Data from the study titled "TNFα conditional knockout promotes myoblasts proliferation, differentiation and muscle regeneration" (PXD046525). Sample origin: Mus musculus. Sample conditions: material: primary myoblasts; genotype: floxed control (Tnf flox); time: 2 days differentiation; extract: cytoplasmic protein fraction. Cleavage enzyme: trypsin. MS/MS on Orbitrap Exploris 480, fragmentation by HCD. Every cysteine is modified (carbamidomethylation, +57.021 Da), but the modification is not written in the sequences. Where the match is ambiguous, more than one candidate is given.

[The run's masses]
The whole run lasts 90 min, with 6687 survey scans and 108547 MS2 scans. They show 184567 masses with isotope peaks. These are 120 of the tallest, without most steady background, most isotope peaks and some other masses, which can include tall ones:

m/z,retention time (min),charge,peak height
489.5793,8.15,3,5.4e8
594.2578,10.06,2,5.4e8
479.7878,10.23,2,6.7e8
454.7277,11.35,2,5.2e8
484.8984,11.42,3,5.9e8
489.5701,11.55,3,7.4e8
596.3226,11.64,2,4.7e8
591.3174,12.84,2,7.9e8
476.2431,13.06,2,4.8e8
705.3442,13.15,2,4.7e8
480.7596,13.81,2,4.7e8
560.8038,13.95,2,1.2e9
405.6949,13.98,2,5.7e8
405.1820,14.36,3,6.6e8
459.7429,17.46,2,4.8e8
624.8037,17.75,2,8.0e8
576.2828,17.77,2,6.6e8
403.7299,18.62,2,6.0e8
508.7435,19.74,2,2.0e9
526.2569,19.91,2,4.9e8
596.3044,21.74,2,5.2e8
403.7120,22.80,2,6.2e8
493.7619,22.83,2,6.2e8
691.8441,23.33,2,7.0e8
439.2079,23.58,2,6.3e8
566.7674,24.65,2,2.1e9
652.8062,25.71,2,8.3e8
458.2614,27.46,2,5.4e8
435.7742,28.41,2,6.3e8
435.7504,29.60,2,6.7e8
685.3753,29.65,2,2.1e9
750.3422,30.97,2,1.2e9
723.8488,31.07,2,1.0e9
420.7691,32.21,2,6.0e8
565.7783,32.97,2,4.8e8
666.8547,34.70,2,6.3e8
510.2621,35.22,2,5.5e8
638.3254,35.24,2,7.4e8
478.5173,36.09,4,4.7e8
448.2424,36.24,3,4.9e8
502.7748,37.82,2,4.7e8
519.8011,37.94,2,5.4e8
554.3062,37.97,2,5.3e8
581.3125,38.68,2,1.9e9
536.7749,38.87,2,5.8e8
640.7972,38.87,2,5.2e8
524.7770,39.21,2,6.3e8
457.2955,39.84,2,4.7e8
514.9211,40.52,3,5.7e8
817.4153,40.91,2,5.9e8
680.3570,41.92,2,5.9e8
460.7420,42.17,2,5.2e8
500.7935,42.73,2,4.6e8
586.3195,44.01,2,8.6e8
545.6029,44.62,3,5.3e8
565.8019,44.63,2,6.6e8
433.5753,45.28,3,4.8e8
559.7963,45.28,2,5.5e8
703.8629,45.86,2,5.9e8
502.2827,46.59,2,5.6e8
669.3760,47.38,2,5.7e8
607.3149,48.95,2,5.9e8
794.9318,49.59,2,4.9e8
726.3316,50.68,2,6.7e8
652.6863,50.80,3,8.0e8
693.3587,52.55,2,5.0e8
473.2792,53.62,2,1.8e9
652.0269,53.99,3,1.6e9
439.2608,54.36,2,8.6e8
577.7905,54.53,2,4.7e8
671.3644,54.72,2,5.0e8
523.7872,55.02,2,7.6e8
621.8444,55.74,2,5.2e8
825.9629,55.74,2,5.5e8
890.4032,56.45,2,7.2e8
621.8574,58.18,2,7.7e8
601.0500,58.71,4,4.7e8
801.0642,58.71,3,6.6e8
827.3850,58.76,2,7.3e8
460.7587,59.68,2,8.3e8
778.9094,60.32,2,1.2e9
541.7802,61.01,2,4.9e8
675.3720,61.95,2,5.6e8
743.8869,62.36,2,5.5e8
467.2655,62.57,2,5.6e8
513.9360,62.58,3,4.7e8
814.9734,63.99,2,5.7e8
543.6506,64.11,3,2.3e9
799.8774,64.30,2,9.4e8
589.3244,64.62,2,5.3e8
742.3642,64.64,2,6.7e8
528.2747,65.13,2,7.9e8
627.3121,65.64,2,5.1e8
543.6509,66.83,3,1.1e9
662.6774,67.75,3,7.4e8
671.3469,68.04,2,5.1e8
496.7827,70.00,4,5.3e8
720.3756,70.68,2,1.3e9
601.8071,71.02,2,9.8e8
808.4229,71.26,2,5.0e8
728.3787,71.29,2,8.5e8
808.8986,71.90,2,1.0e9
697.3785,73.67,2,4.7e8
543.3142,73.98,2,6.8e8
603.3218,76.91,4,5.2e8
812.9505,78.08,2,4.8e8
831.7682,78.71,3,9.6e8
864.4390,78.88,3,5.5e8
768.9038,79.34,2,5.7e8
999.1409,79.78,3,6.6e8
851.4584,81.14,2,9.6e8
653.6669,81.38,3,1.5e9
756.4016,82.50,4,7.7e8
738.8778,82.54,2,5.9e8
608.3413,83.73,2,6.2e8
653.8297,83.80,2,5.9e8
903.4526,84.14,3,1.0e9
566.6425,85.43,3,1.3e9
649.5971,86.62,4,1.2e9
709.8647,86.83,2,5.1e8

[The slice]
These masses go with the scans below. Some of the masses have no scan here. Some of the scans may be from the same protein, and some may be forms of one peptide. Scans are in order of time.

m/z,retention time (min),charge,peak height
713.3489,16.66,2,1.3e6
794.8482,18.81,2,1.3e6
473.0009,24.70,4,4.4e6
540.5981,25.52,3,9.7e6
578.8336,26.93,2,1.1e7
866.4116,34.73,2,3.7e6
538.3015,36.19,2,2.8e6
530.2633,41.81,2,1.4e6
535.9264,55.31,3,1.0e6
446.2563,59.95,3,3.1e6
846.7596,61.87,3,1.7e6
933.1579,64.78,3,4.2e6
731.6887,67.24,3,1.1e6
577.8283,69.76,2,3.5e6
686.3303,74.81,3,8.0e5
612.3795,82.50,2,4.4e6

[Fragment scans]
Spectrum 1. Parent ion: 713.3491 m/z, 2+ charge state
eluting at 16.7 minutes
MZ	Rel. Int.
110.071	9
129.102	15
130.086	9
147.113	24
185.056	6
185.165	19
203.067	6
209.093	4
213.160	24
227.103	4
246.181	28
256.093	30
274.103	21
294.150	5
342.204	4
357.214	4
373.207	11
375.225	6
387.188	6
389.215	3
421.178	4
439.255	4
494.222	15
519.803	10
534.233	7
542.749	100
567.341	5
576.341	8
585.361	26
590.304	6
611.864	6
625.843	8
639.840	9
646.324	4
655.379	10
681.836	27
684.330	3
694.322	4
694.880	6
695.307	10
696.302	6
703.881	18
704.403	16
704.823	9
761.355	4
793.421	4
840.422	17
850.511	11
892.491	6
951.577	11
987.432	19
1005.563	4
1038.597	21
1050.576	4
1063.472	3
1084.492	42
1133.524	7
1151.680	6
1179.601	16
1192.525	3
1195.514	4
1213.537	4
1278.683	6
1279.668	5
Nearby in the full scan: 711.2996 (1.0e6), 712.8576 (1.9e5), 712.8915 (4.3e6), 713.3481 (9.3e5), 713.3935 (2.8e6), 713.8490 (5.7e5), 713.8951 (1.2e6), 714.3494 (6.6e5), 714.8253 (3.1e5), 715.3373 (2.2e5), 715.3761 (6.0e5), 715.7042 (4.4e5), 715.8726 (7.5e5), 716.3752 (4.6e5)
Annotation: y1-H2O = 129.102, y1-NH3 = 130.086, y1 = 147.113, a2 = 185.165, int. EP-H2O = 209.093, b2 = 213.160, int. EP = 227.103, b3 = 342.204, y3 = 389.215, b4 = 439.255, y8++ = 494.222, y9-NH3++ = 534.233, y9++ = 542.749, y5 = 646.324, y8 = 987.432, y9 = 1084.492, b10-H2O = 1133.524, y10-H2O = 1195.514, y10 = 1213.537
First choice: VLEPPEDQENQK
Estimated probability: 99%
Not ruled out: n/a
Probably co-isolated: DSALSTHKPIEVK (2+), giving b2 = 203.067, y2 = 246.181, b3 = 274.103, y3 = 375.225, b4 = 387.188, y5 = 585.361, b8 = 840.422, y7 = 850.511, y9 = 1038.597, y10 = 1151.680, b11 = 1179.601

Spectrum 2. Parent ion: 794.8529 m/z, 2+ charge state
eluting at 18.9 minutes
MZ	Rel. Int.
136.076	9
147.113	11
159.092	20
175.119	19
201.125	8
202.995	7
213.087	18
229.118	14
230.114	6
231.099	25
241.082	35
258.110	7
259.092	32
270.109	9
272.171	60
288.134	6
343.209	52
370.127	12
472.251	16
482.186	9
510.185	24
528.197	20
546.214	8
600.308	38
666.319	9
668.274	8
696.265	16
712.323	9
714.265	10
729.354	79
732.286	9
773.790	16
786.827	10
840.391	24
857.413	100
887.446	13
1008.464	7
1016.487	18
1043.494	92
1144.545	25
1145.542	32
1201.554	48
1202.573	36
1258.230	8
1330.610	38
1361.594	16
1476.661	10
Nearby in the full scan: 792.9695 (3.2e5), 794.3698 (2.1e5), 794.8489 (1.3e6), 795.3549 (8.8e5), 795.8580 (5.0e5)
Annotation: immonium W = 159.092, y1 = 175.119, int. QE-CO = 230.114, a2 = 231.099, b2-H2O = 241.082, int. QE = 258.110, b2 = 259.092, y2 = 272.171, int. TW = 288.134, y3 = 343.209, b3-H2O = 370.127, y4 = 472.251, b5-H2O = 528.197, b5 = 546.214, y5 = 600.308, y6-NH3 = 712.323, b6-H2O = 714.265, y6 = 729.354, b6 = 732.286, y7-NH3 = 840.391, y7 = 857.413, y8 = 1043.494, y9 = 1144.545, y9 isotope = 1145.542, y10 = 1201.554, y11 = 1330.610
First choice: EEEGTWQEQEAPR
Estimated probability: 90%
Not ruled out: n/a

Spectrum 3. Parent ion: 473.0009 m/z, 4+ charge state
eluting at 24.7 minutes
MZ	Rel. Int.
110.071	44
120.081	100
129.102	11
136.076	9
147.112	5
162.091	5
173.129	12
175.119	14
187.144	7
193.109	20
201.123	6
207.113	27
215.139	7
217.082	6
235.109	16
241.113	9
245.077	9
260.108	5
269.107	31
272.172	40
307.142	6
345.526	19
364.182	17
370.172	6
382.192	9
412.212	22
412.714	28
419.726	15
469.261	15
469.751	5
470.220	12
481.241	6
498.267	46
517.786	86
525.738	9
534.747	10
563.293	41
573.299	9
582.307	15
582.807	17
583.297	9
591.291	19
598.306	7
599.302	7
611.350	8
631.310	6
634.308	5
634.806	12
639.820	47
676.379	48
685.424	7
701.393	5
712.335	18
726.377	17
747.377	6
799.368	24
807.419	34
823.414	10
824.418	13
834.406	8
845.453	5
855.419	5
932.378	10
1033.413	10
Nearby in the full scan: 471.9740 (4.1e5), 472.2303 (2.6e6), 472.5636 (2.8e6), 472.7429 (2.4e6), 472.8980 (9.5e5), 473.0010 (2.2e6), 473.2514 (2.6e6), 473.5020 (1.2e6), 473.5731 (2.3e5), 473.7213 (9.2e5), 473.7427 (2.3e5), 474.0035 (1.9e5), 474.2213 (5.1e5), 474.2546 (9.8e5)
Annotation: immonium H = 110.071, y1 = 175.119, y2 = 272.172, y8+++ = 345.526, int. PSNA = 370.172, y6++ = 419.726, y7++ = 469.261, b5-NH3 = 481.241, b5 = 498.267, y8++ = 517.786, y9-H2O++ = 573.299, y9++ = 582.307, y9++ isotope = 582.807, b6 = 611.350, y10-NH3++ = 631.310, y10++ = 639.820, b7 = 726.377, y14-H2O++ = 823.414, b8 = 855.419
First choice: KPSNALDEPVSHWRPR
Estimated probability: 99%
Not ruled out: n/a
Probably co-isolated: HMLPSGFR (2+), giving b2 = 269.107, b3 = 382.192, y5 = 563.293, y6 = 676.379, y7 = 807.419

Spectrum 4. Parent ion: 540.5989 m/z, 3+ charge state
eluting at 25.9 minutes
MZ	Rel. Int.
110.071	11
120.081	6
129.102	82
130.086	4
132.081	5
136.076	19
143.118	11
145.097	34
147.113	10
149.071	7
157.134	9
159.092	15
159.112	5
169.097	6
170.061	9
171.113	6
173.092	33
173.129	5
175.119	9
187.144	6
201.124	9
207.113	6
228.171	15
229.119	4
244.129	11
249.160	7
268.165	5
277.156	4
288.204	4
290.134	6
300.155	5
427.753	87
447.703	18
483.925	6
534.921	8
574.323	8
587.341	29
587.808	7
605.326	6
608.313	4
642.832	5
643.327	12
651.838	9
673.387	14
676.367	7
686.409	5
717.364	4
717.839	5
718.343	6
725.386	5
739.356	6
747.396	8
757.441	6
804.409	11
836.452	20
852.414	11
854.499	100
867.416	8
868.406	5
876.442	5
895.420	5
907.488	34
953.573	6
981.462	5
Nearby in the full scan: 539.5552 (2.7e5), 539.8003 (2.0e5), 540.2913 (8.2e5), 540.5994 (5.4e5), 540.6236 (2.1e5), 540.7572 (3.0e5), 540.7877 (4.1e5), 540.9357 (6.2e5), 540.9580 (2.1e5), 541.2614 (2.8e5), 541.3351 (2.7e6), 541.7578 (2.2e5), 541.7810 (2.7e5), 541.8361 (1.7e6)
Annotation: immonium H = 110.071, immonium W = 159.092, y1 = 175.119, a2 = 290.134, precursor-NH3+++ = 534.921, y11++ = 587.808, y5 = 605.326, y12-H2O++ = 642.832, y12-NH3++ = 643.327, y12++ = 651.838, y6 = 676.367, y13++ = 717.364, y7 = 747.396, y8 = 876.442
First choice: WMQGLQEAAGHHVR
Estimated probability: 90%
Not ruled out: n/a
Probably co-isolated: TAAYVNAIEK (2+), giving y1 = 147.113, b2 = 173.092, b3 = 244.129, y5 = 574.323, y6 = 673.387, y7 = 836.452, y8 = 907.488

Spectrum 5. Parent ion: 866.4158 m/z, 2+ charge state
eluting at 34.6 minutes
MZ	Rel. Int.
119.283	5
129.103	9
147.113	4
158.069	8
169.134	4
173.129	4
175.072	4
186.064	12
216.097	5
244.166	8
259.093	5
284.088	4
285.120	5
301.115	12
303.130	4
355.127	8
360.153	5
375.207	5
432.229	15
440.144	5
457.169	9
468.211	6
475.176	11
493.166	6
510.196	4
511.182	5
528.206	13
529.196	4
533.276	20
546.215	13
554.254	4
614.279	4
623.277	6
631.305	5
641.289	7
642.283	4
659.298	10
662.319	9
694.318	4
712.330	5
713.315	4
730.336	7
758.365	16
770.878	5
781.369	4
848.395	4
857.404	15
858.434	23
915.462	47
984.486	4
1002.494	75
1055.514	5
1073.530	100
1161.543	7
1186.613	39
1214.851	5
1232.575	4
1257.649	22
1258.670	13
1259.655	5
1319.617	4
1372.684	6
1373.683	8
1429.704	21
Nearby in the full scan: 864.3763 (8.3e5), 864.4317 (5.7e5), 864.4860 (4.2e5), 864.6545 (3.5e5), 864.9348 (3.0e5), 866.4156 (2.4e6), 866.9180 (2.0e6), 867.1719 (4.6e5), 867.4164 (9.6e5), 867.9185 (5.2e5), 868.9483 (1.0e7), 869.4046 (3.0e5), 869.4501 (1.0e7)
Annotation: y1-H2O = 129.103, y1 = 147.113, b2 = 175.072, int. SQ = 216.097, b3-H2O = 285.120, int. QGD = 301.115, b3 = 303.130, b4 = 360.153, y3 = 375.207, y4 = 432.229, b5-H2O = 457.169, b5 = 475.176, b6-H2O = 528.206, b6-NH3 = 529.196, y5 = 533.276, b6 = 546.215, a7 = 631.305, b7-H2O = 641.289, b7 = 659.298, y6 = 662.319, b8-H2O = 712.330, b8-NH3 = 713.315, b8 = 730.336, y16-NH3++ = 770.878, precursor-H2O++ = 857.404, y8 = 858.434, y9 = 915.462, y10-H2O = 984.486, y10 = 1002.494, y11-H2O = 1055.514, y11 = 1073.530, y12 = 1186.613, y13 = 1257.649, y14 = 1372.684, y14 isotope = 1373.683, y15 = 1429.704
First choice: SSQGDALASGPVETGPMK
Estimated probability: 99%
Not ruled out: n/a

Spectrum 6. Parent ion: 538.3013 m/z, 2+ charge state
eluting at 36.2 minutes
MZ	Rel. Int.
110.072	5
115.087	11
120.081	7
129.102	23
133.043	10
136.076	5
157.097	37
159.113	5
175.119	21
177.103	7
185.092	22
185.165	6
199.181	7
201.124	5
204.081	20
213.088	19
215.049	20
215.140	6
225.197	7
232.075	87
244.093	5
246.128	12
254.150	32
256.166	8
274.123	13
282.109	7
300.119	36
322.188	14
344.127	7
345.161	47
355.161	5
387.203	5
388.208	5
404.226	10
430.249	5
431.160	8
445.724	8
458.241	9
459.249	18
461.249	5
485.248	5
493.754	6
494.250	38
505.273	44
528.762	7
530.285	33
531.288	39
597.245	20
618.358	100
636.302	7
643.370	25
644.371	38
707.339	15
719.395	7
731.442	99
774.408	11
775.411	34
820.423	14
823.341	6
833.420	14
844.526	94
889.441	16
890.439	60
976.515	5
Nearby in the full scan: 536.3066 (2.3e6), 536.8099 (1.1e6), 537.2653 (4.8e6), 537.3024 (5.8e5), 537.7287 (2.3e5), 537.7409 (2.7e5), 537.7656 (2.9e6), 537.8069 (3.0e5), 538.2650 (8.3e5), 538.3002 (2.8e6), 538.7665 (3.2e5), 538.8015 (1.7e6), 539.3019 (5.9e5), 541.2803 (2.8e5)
Annotation: immonium C(cam) = 133.043, y1 = 175.119, a2 = 204.081, int. LT = 215.140, b2 = 232.075, int. CL-CO = 246.128, int. CL = 274.123, b3 = 345.161, y3-NH3 = 387.203, y3 = 404.226, a4 = 430.249, b4 = 458.241, y4 = 505.273, y5 = 618.358, y6 = 731.442, y7 = 844.526
First choice: ACLILTTQR
Estimated probability: 99%
Not ruled out: n/a
Probably co-isolated: SPDMLAHFR (2+), giving b2 = 185.092, b3 = 300.119, y2 = 322.188, b4 = 431.160, y3 = 459.249, y4 = 530.285, y5 = 643.370, y6 = 774.408, y7 = 889.441

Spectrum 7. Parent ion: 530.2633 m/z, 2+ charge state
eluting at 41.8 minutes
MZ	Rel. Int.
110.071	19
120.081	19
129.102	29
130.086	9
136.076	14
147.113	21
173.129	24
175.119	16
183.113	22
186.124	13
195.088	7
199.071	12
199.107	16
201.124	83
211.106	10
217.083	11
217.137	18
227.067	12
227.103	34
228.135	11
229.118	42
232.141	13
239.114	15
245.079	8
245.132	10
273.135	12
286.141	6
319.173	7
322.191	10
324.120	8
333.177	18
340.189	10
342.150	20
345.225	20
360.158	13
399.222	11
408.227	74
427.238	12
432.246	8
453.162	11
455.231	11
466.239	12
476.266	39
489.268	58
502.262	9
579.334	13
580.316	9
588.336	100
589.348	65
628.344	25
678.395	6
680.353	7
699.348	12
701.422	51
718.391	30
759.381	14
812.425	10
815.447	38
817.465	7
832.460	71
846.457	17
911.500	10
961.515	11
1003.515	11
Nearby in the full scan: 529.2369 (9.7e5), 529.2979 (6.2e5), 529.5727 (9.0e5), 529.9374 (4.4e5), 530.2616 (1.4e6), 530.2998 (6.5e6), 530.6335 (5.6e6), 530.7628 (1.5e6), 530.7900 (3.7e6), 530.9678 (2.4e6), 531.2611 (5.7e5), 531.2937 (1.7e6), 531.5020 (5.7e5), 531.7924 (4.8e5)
Annotation: y1 = 175.119, a2 = 217.083, b2-H2O = 227.067, y2 = 232.141, b2 = 245.079, b3-H2O = 324.120, int. PEL = 340.189, y3 = 345.225, y7-H2O++ = 399.222, y7++ = 408.227, b4-H2O = 453.162, y4 = 476.266, y5 = 589.348, y6 = 718.391, y7 = 815.447
First choice: EDPELMLGR
Estimated probability: 99%
Not ruled out: n/a
Probably co-isolated: EVMIVGVGEK (2+), giving y1 = 147.113, b2 = 229.118, y3 = 333.177, b3 = 360.158, y4 = 432.246, y5 = 489.268, y6 = 588.336, y7 = 701.422, y8 = 832.460

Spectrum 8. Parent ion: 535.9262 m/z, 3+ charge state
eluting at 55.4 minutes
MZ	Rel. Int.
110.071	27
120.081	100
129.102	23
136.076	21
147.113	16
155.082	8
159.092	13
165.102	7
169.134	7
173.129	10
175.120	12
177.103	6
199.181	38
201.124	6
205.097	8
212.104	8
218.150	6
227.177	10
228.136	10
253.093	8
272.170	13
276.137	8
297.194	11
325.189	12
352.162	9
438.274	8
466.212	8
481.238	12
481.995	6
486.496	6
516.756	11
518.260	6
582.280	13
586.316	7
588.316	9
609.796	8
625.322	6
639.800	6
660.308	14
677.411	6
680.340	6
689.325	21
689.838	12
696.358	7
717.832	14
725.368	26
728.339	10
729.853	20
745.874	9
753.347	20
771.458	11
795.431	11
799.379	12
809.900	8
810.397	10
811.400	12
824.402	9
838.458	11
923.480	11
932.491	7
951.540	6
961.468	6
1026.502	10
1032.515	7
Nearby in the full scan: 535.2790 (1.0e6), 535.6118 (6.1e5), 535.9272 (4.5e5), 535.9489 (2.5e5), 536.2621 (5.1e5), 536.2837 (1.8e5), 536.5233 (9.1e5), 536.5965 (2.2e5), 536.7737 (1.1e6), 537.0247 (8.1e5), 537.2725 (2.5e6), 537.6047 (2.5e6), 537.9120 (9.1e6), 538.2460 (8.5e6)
Annotation: immonium H = 110.071, immonium F = 120.081, immonium Y = 136.076, y1 = 175.120, a2 = 177.103, b2 = 205.097, y10++ = 586.316, y5 = 588.316, y6 = 725.368, y13++ = 729.853, y7 = 838.458, y8 = 951.540
First choice: FGDDGYLIHLDNAR
Estimated probability: 99%
Not ruled out: n/a

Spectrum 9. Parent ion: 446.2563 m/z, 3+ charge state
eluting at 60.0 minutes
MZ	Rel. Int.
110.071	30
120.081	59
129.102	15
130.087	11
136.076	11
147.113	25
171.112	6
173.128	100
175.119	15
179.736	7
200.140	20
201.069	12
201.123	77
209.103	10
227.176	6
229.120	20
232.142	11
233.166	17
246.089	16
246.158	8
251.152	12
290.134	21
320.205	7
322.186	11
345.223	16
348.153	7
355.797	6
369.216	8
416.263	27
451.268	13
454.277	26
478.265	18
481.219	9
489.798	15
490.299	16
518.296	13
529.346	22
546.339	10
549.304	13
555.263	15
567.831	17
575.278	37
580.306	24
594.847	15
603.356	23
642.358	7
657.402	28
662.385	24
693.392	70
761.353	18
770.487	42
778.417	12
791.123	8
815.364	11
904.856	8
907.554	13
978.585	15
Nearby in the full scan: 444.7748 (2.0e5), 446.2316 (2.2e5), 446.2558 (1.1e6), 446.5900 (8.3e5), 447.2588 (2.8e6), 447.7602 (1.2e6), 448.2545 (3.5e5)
Annotation: immonium H = 110.071, y1 = 175.119, y2 = 232.142, b2 = 246.089, int. IAH = 322.186, y3 = 345.223, y4 = 416.263, y8++ = 454.277, y9++ = 489.798, y9++ isotope = 490.299, y5 = 529.346, y10++ = 546.339, y11-NH3++ = 594.847, y11++ = 603.356, y6 = 657.402, y7 = 770.487, y8 = 907.554, y9 = 978.585
First choice: MNIAHLQLALGR
Estimated probability: 99%
Not ruled out: n/a

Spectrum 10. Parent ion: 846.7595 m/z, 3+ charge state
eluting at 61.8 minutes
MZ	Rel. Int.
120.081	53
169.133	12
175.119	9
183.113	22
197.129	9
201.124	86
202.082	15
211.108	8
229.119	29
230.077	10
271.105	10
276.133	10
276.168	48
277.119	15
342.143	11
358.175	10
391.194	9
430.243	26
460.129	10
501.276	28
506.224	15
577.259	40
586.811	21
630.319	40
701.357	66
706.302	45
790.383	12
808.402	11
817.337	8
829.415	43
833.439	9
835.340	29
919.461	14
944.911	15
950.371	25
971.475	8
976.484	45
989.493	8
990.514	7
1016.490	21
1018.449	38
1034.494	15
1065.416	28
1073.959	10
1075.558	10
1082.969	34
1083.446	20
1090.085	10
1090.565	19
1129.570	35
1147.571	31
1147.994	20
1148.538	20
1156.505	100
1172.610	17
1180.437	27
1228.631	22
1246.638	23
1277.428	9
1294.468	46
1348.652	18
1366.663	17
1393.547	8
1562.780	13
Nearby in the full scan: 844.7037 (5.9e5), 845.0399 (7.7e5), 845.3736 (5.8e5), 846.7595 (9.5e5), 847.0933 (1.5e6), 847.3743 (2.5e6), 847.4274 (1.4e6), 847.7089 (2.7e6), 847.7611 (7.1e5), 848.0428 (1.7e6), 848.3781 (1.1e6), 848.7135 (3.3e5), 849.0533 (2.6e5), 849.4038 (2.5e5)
Annotation: immonium F = 120.081, y1 = 175.119, b2 = 202.082, b3-H2O = 271.105, b4-H2O = 342.143, y4 = 430.243, y5 = 501.276, y11++ = 586.811, y6 = 630.319, y7 = 701.357, y8 = 829.415, b18++ = 919.461, y9 = 976.484, y10 = 1075.558, y11 = 1172.610, b14-H2O = 1348.652, b14 = 1366.663, b16 = 1562.780
First choice: SNSAPLIHGLSDSSPVFQAEAPSAR
Estimated probability: 90%
Not ruled out: n/a
Probably co-isolated: EVFEFRPELVNDDDEEADDTR (3+), giving b2 = 229.119, y2 = 276.168, y3 = 391.194, y4 = 506.224, y5 = 577.259, y6 = 706.302, b6 = 808.402, y7 = 835.340, y8 = 950.371, b8 = 1034.494, y11 = 1294.468

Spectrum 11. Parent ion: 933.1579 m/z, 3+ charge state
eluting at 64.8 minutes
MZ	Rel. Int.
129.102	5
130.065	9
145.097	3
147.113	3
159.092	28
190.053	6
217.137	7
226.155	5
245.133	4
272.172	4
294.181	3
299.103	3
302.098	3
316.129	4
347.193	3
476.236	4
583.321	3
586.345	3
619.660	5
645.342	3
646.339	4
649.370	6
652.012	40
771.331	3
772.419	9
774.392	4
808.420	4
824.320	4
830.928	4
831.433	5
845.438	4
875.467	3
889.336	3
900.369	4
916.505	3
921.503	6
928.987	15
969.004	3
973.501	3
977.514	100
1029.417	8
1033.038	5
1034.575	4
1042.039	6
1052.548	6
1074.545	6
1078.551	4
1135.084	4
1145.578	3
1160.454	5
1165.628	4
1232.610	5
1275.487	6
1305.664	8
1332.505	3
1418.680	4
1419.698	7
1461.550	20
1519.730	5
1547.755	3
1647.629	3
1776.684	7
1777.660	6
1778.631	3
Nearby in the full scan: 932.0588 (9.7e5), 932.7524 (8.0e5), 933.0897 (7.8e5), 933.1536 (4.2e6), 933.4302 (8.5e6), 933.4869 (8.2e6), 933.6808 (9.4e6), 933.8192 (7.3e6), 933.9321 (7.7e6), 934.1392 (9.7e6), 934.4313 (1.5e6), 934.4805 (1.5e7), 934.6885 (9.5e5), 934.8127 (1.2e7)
Annotation: y1-H2O = 129.102, y1 = 147.113, a2 = 217.137, b2 = 245.133, y3 = 347.193, y4 = 476.236, b10++ = 583.321, y7 = 845.438, y8 = 973.501, b9 = 1052.548, y9 = 1074.545, y10 = 1145.578, b10 = 1165.628, y11 = 1232.610, y13 = 1418.680, y14 = 1519.730
First choice: MIPKPEEINLLTGESATQQQIEAEK
Estimated probability: 90%
Not ruled out: n/a

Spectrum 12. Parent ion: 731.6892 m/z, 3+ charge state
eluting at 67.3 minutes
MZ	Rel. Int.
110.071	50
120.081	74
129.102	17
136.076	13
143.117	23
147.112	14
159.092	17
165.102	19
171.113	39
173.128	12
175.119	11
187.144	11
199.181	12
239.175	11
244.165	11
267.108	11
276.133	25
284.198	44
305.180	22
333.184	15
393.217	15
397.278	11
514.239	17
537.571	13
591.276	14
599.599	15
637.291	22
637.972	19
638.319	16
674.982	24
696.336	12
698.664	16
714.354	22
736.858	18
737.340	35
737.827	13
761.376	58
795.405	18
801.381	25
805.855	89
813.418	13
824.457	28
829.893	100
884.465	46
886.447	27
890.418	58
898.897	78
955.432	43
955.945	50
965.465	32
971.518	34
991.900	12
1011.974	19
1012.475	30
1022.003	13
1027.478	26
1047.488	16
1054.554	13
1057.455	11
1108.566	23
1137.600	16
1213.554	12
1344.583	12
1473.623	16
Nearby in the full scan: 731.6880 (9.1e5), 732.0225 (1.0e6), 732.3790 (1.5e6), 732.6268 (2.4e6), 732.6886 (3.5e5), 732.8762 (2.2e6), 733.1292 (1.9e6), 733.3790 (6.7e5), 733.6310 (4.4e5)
Annotation: immonium H = 110.071, a2 = 143.117, immonium W = 159.092, b2 = 171.113, y1 = 175.119, int. HE = 267.108, b3 = 284.198, y3 = 333.184, b4 = 397.278, y9++ = 514.239, y5 = 591.276, y15+++ = 637.291, y16+++ = 674.982, y17+++ = 698.664, y7 = 761.376, y13++ = 805.855, y8 = 890.418, y14++ = 898.897, y15++ = 955.432, y16++ = 1011.974, y16++ isotope = 1012.475, y9 = 1027.478, y17++ = 1047.488, y10 = 1213.554, y11 = 1344.583, y12 = 1473.623
First choice: VAILWHEMWHEGLEEASR
Estimated probability: 99%
Not ruled out: n/a
Probably co-isolated: FQVTHTVALGTIGESNYHFGVTYVGTK (4+), giving y1 = 147.112, b2 = 276.133, y3 = 305.180, b6 = 714.354, b7 = 813.418, b8 = 884.465, y9 = 971.518

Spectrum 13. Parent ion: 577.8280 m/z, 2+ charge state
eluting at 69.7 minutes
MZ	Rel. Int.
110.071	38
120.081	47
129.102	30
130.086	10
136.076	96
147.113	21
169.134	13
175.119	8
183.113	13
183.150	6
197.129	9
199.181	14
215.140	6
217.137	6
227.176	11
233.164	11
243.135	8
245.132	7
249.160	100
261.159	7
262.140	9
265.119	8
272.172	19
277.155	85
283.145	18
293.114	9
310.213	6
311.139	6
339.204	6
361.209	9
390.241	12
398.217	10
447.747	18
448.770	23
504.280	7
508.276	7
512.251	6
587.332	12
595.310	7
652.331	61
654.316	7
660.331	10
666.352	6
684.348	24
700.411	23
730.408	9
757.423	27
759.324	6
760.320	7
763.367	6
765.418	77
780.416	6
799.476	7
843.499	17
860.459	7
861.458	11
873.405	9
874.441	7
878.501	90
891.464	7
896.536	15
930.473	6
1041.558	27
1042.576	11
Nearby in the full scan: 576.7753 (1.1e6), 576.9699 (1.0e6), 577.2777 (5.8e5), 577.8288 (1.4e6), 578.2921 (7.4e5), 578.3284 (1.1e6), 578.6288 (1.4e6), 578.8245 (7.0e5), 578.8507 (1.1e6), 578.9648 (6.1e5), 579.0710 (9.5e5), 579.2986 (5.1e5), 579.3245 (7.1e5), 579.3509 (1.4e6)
Annotation: immonium F = 120.081, y1-H2O = 129.102, y1-NH3 = 130.086, immonium Y = 136.076, y1 = 147.113, int. II-CO = 199.181, int. II = 227.176, a2 = 249.160, y2 = 262.140, b2 = 277.155, y3 = 361.209, b3 = 390.241, y4 = 508.276, y5 = 595.310, y6 = 652.331, y7 = 765.418, y8 = 878.501, y9 = 1041.558
First choice: IYIIGSFVDK
Estimated probability: 99%
Not ruled out: n/a

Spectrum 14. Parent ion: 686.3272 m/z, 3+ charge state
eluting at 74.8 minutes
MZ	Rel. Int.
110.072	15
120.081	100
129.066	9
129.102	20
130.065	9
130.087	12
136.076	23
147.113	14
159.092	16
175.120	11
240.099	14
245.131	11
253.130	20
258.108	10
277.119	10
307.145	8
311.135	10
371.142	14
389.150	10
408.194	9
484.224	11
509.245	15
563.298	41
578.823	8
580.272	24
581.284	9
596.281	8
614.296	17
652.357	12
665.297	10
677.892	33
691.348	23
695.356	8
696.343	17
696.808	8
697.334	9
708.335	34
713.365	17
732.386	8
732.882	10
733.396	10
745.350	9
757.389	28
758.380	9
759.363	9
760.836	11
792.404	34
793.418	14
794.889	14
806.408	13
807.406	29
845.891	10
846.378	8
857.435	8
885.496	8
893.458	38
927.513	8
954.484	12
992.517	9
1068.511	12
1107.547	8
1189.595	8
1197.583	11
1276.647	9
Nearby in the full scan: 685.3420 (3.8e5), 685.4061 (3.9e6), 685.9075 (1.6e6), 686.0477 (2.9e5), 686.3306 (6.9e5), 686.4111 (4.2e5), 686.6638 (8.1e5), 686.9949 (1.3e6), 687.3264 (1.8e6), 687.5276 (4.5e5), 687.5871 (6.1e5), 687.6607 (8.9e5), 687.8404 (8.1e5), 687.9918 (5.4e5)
Annotation: immonium F = 120.081, y1-H2O = 129.102, y1-NH3 = 130.087, y1 = 147.113, y2 = 307.145, b3-NH3 = 311.135, y3 = 408.194, y4 = 509.245, y5 = 580.272, b6-H2O = 596.281, b6 = 614.296, b7-H2O = 695.356, b7-NH3 = 696.343, y6 = 708.335, b7 = 713.365, y7 = 807.406, y8 = 954.484, y9 = 1068.511
First choice: QAQASQVFENFVQATTCK
Estimated probability: 90%
Not ruled out: n/a
Probably co-isolated: EQMIYWTDVTTQGSMIR (3+), giving y1 = 175.120, b2 = 258.108, b3 = 389.150, y5 = 563.298, b5 = 665.297, y7 = 792.404, y8 = 893.458, y10 = 1107.547

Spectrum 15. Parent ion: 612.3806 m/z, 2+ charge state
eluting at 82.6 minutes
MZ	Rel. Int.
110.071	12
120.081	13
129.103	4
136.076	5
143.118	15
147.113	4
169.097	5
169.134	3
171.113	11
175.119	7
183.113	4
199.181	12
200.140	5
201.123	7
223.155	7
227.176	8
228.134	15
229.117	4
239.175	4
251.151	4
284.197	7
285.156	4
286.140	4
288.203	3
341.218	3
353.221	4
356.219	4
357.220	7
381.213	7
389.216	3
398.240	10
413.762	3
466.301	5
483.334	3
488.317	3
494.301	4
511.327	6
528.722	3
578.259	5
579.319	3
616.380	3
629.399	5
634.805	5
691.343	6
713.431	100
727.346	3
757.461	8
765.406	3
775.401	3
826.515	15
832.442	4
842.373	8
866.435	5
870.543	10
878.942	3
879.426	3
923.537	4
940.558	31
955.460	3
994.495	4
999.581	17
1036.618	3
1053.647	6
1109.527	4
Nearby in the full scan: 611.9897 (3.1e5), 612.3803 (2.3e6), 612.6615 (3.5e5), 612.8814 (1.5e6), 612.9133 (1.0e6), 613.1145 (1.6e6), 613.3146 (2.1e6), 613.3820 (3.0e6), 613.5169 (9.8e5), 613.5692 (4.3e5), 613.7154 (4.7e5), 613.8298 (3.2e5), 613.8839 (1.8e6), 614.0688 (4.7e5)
Annotation: a2 = 143.118, b2 = 171.113, y1 = 175.119, int. SL-H2O = 183.113, int. LL-CO = 199.181, int. LN-CO = 200.140, int. SL = 201.123, int. LL = 227.176, int. LN = 228.134, b3 = 284.197, y2 = 288.203, int. LLN = 341.218, y6++ = 357.220, b4-NH3 = 381.213, b4 = 398.240, y7++ = 413.762, y4 = 488.317, b5-NH3 = 494.301, b5 = 511.327, y5 = 616.380, y6 = 713.431, y7 = 826.515, y8-NH3 = 923.537, y8 = 940.558, y9-NH3 = 1036.618, y9 = 1053.647
First choice: GLLNLPQSLLR
Estimated probability: 99%
Not ruled out: n/a

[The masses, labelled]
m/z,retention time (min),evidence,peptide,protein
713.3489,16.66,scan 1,VLEPPEDQENQK,Mical2 (or a close relative)
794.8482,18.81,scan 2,EEEGTWQEQEAPR,Mical2 (or a close relative)
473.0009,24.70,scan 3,KPSNALDEPVSHWRPR,Clptm1l
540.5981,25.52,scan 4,WMQGLQEAAGHHVR,Mical2
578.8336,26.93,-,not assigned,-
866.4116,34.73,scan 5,SSQGDALASGPVETGPMK,Mtor
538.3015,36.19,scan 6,ACLILTTQR,Mtor
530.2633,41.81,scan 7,EDPELMLGR,Mtor
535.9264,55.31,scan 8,FGDDGYLIHLDNAR,Fam20a
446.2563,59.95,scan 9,MNIAHLQLALGR,Gpsm1
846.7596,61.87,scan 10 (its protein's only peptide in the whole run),SNSAPLIHGLSDSSPVFQAEAPSAR,Pabir1 (rests on one peptide)
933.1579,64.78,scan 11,MIPKPEEINLLTGESATQQQIEAEK,Clptm1l
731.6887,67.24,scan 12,VAILWHEMWHEGLEEASR,Mtor
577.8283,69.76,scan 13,IYIIGSFVDK,Trmt10c
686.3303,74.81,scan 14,QAQASQVFENFVQATTCK,Mical2 (or a close relative)
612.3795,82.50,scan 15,GLLNLPQSLLR,Mical2

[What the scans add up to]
- Scans 1, 2, 4, 14 and 15: 5 peptides of Isoform 1 of [F-actin]-monooxygenase MICAL2 (Mical2, Q8BML1-1). These scans cover residues 9-26, 186-197, 828-840 and 882-906 of its 960 residues. 3 of the peptides could also come from a close relative.
- Scans 3 and 11: 2 peptides of Lipid scramblase CLPTM1L (Clptm1l, Q8BXA5). These scans cover residues 134-174 of its 539 residues.
- Scans 5, 6, 7 and 12: 4 peptides of Serine/threonine-protein kinase mTOR (Mtor, Q9JLN9). These scans cover residues 215-223, 1239-1256, 1472-1480 and 2019-2036 of its 2549 residues.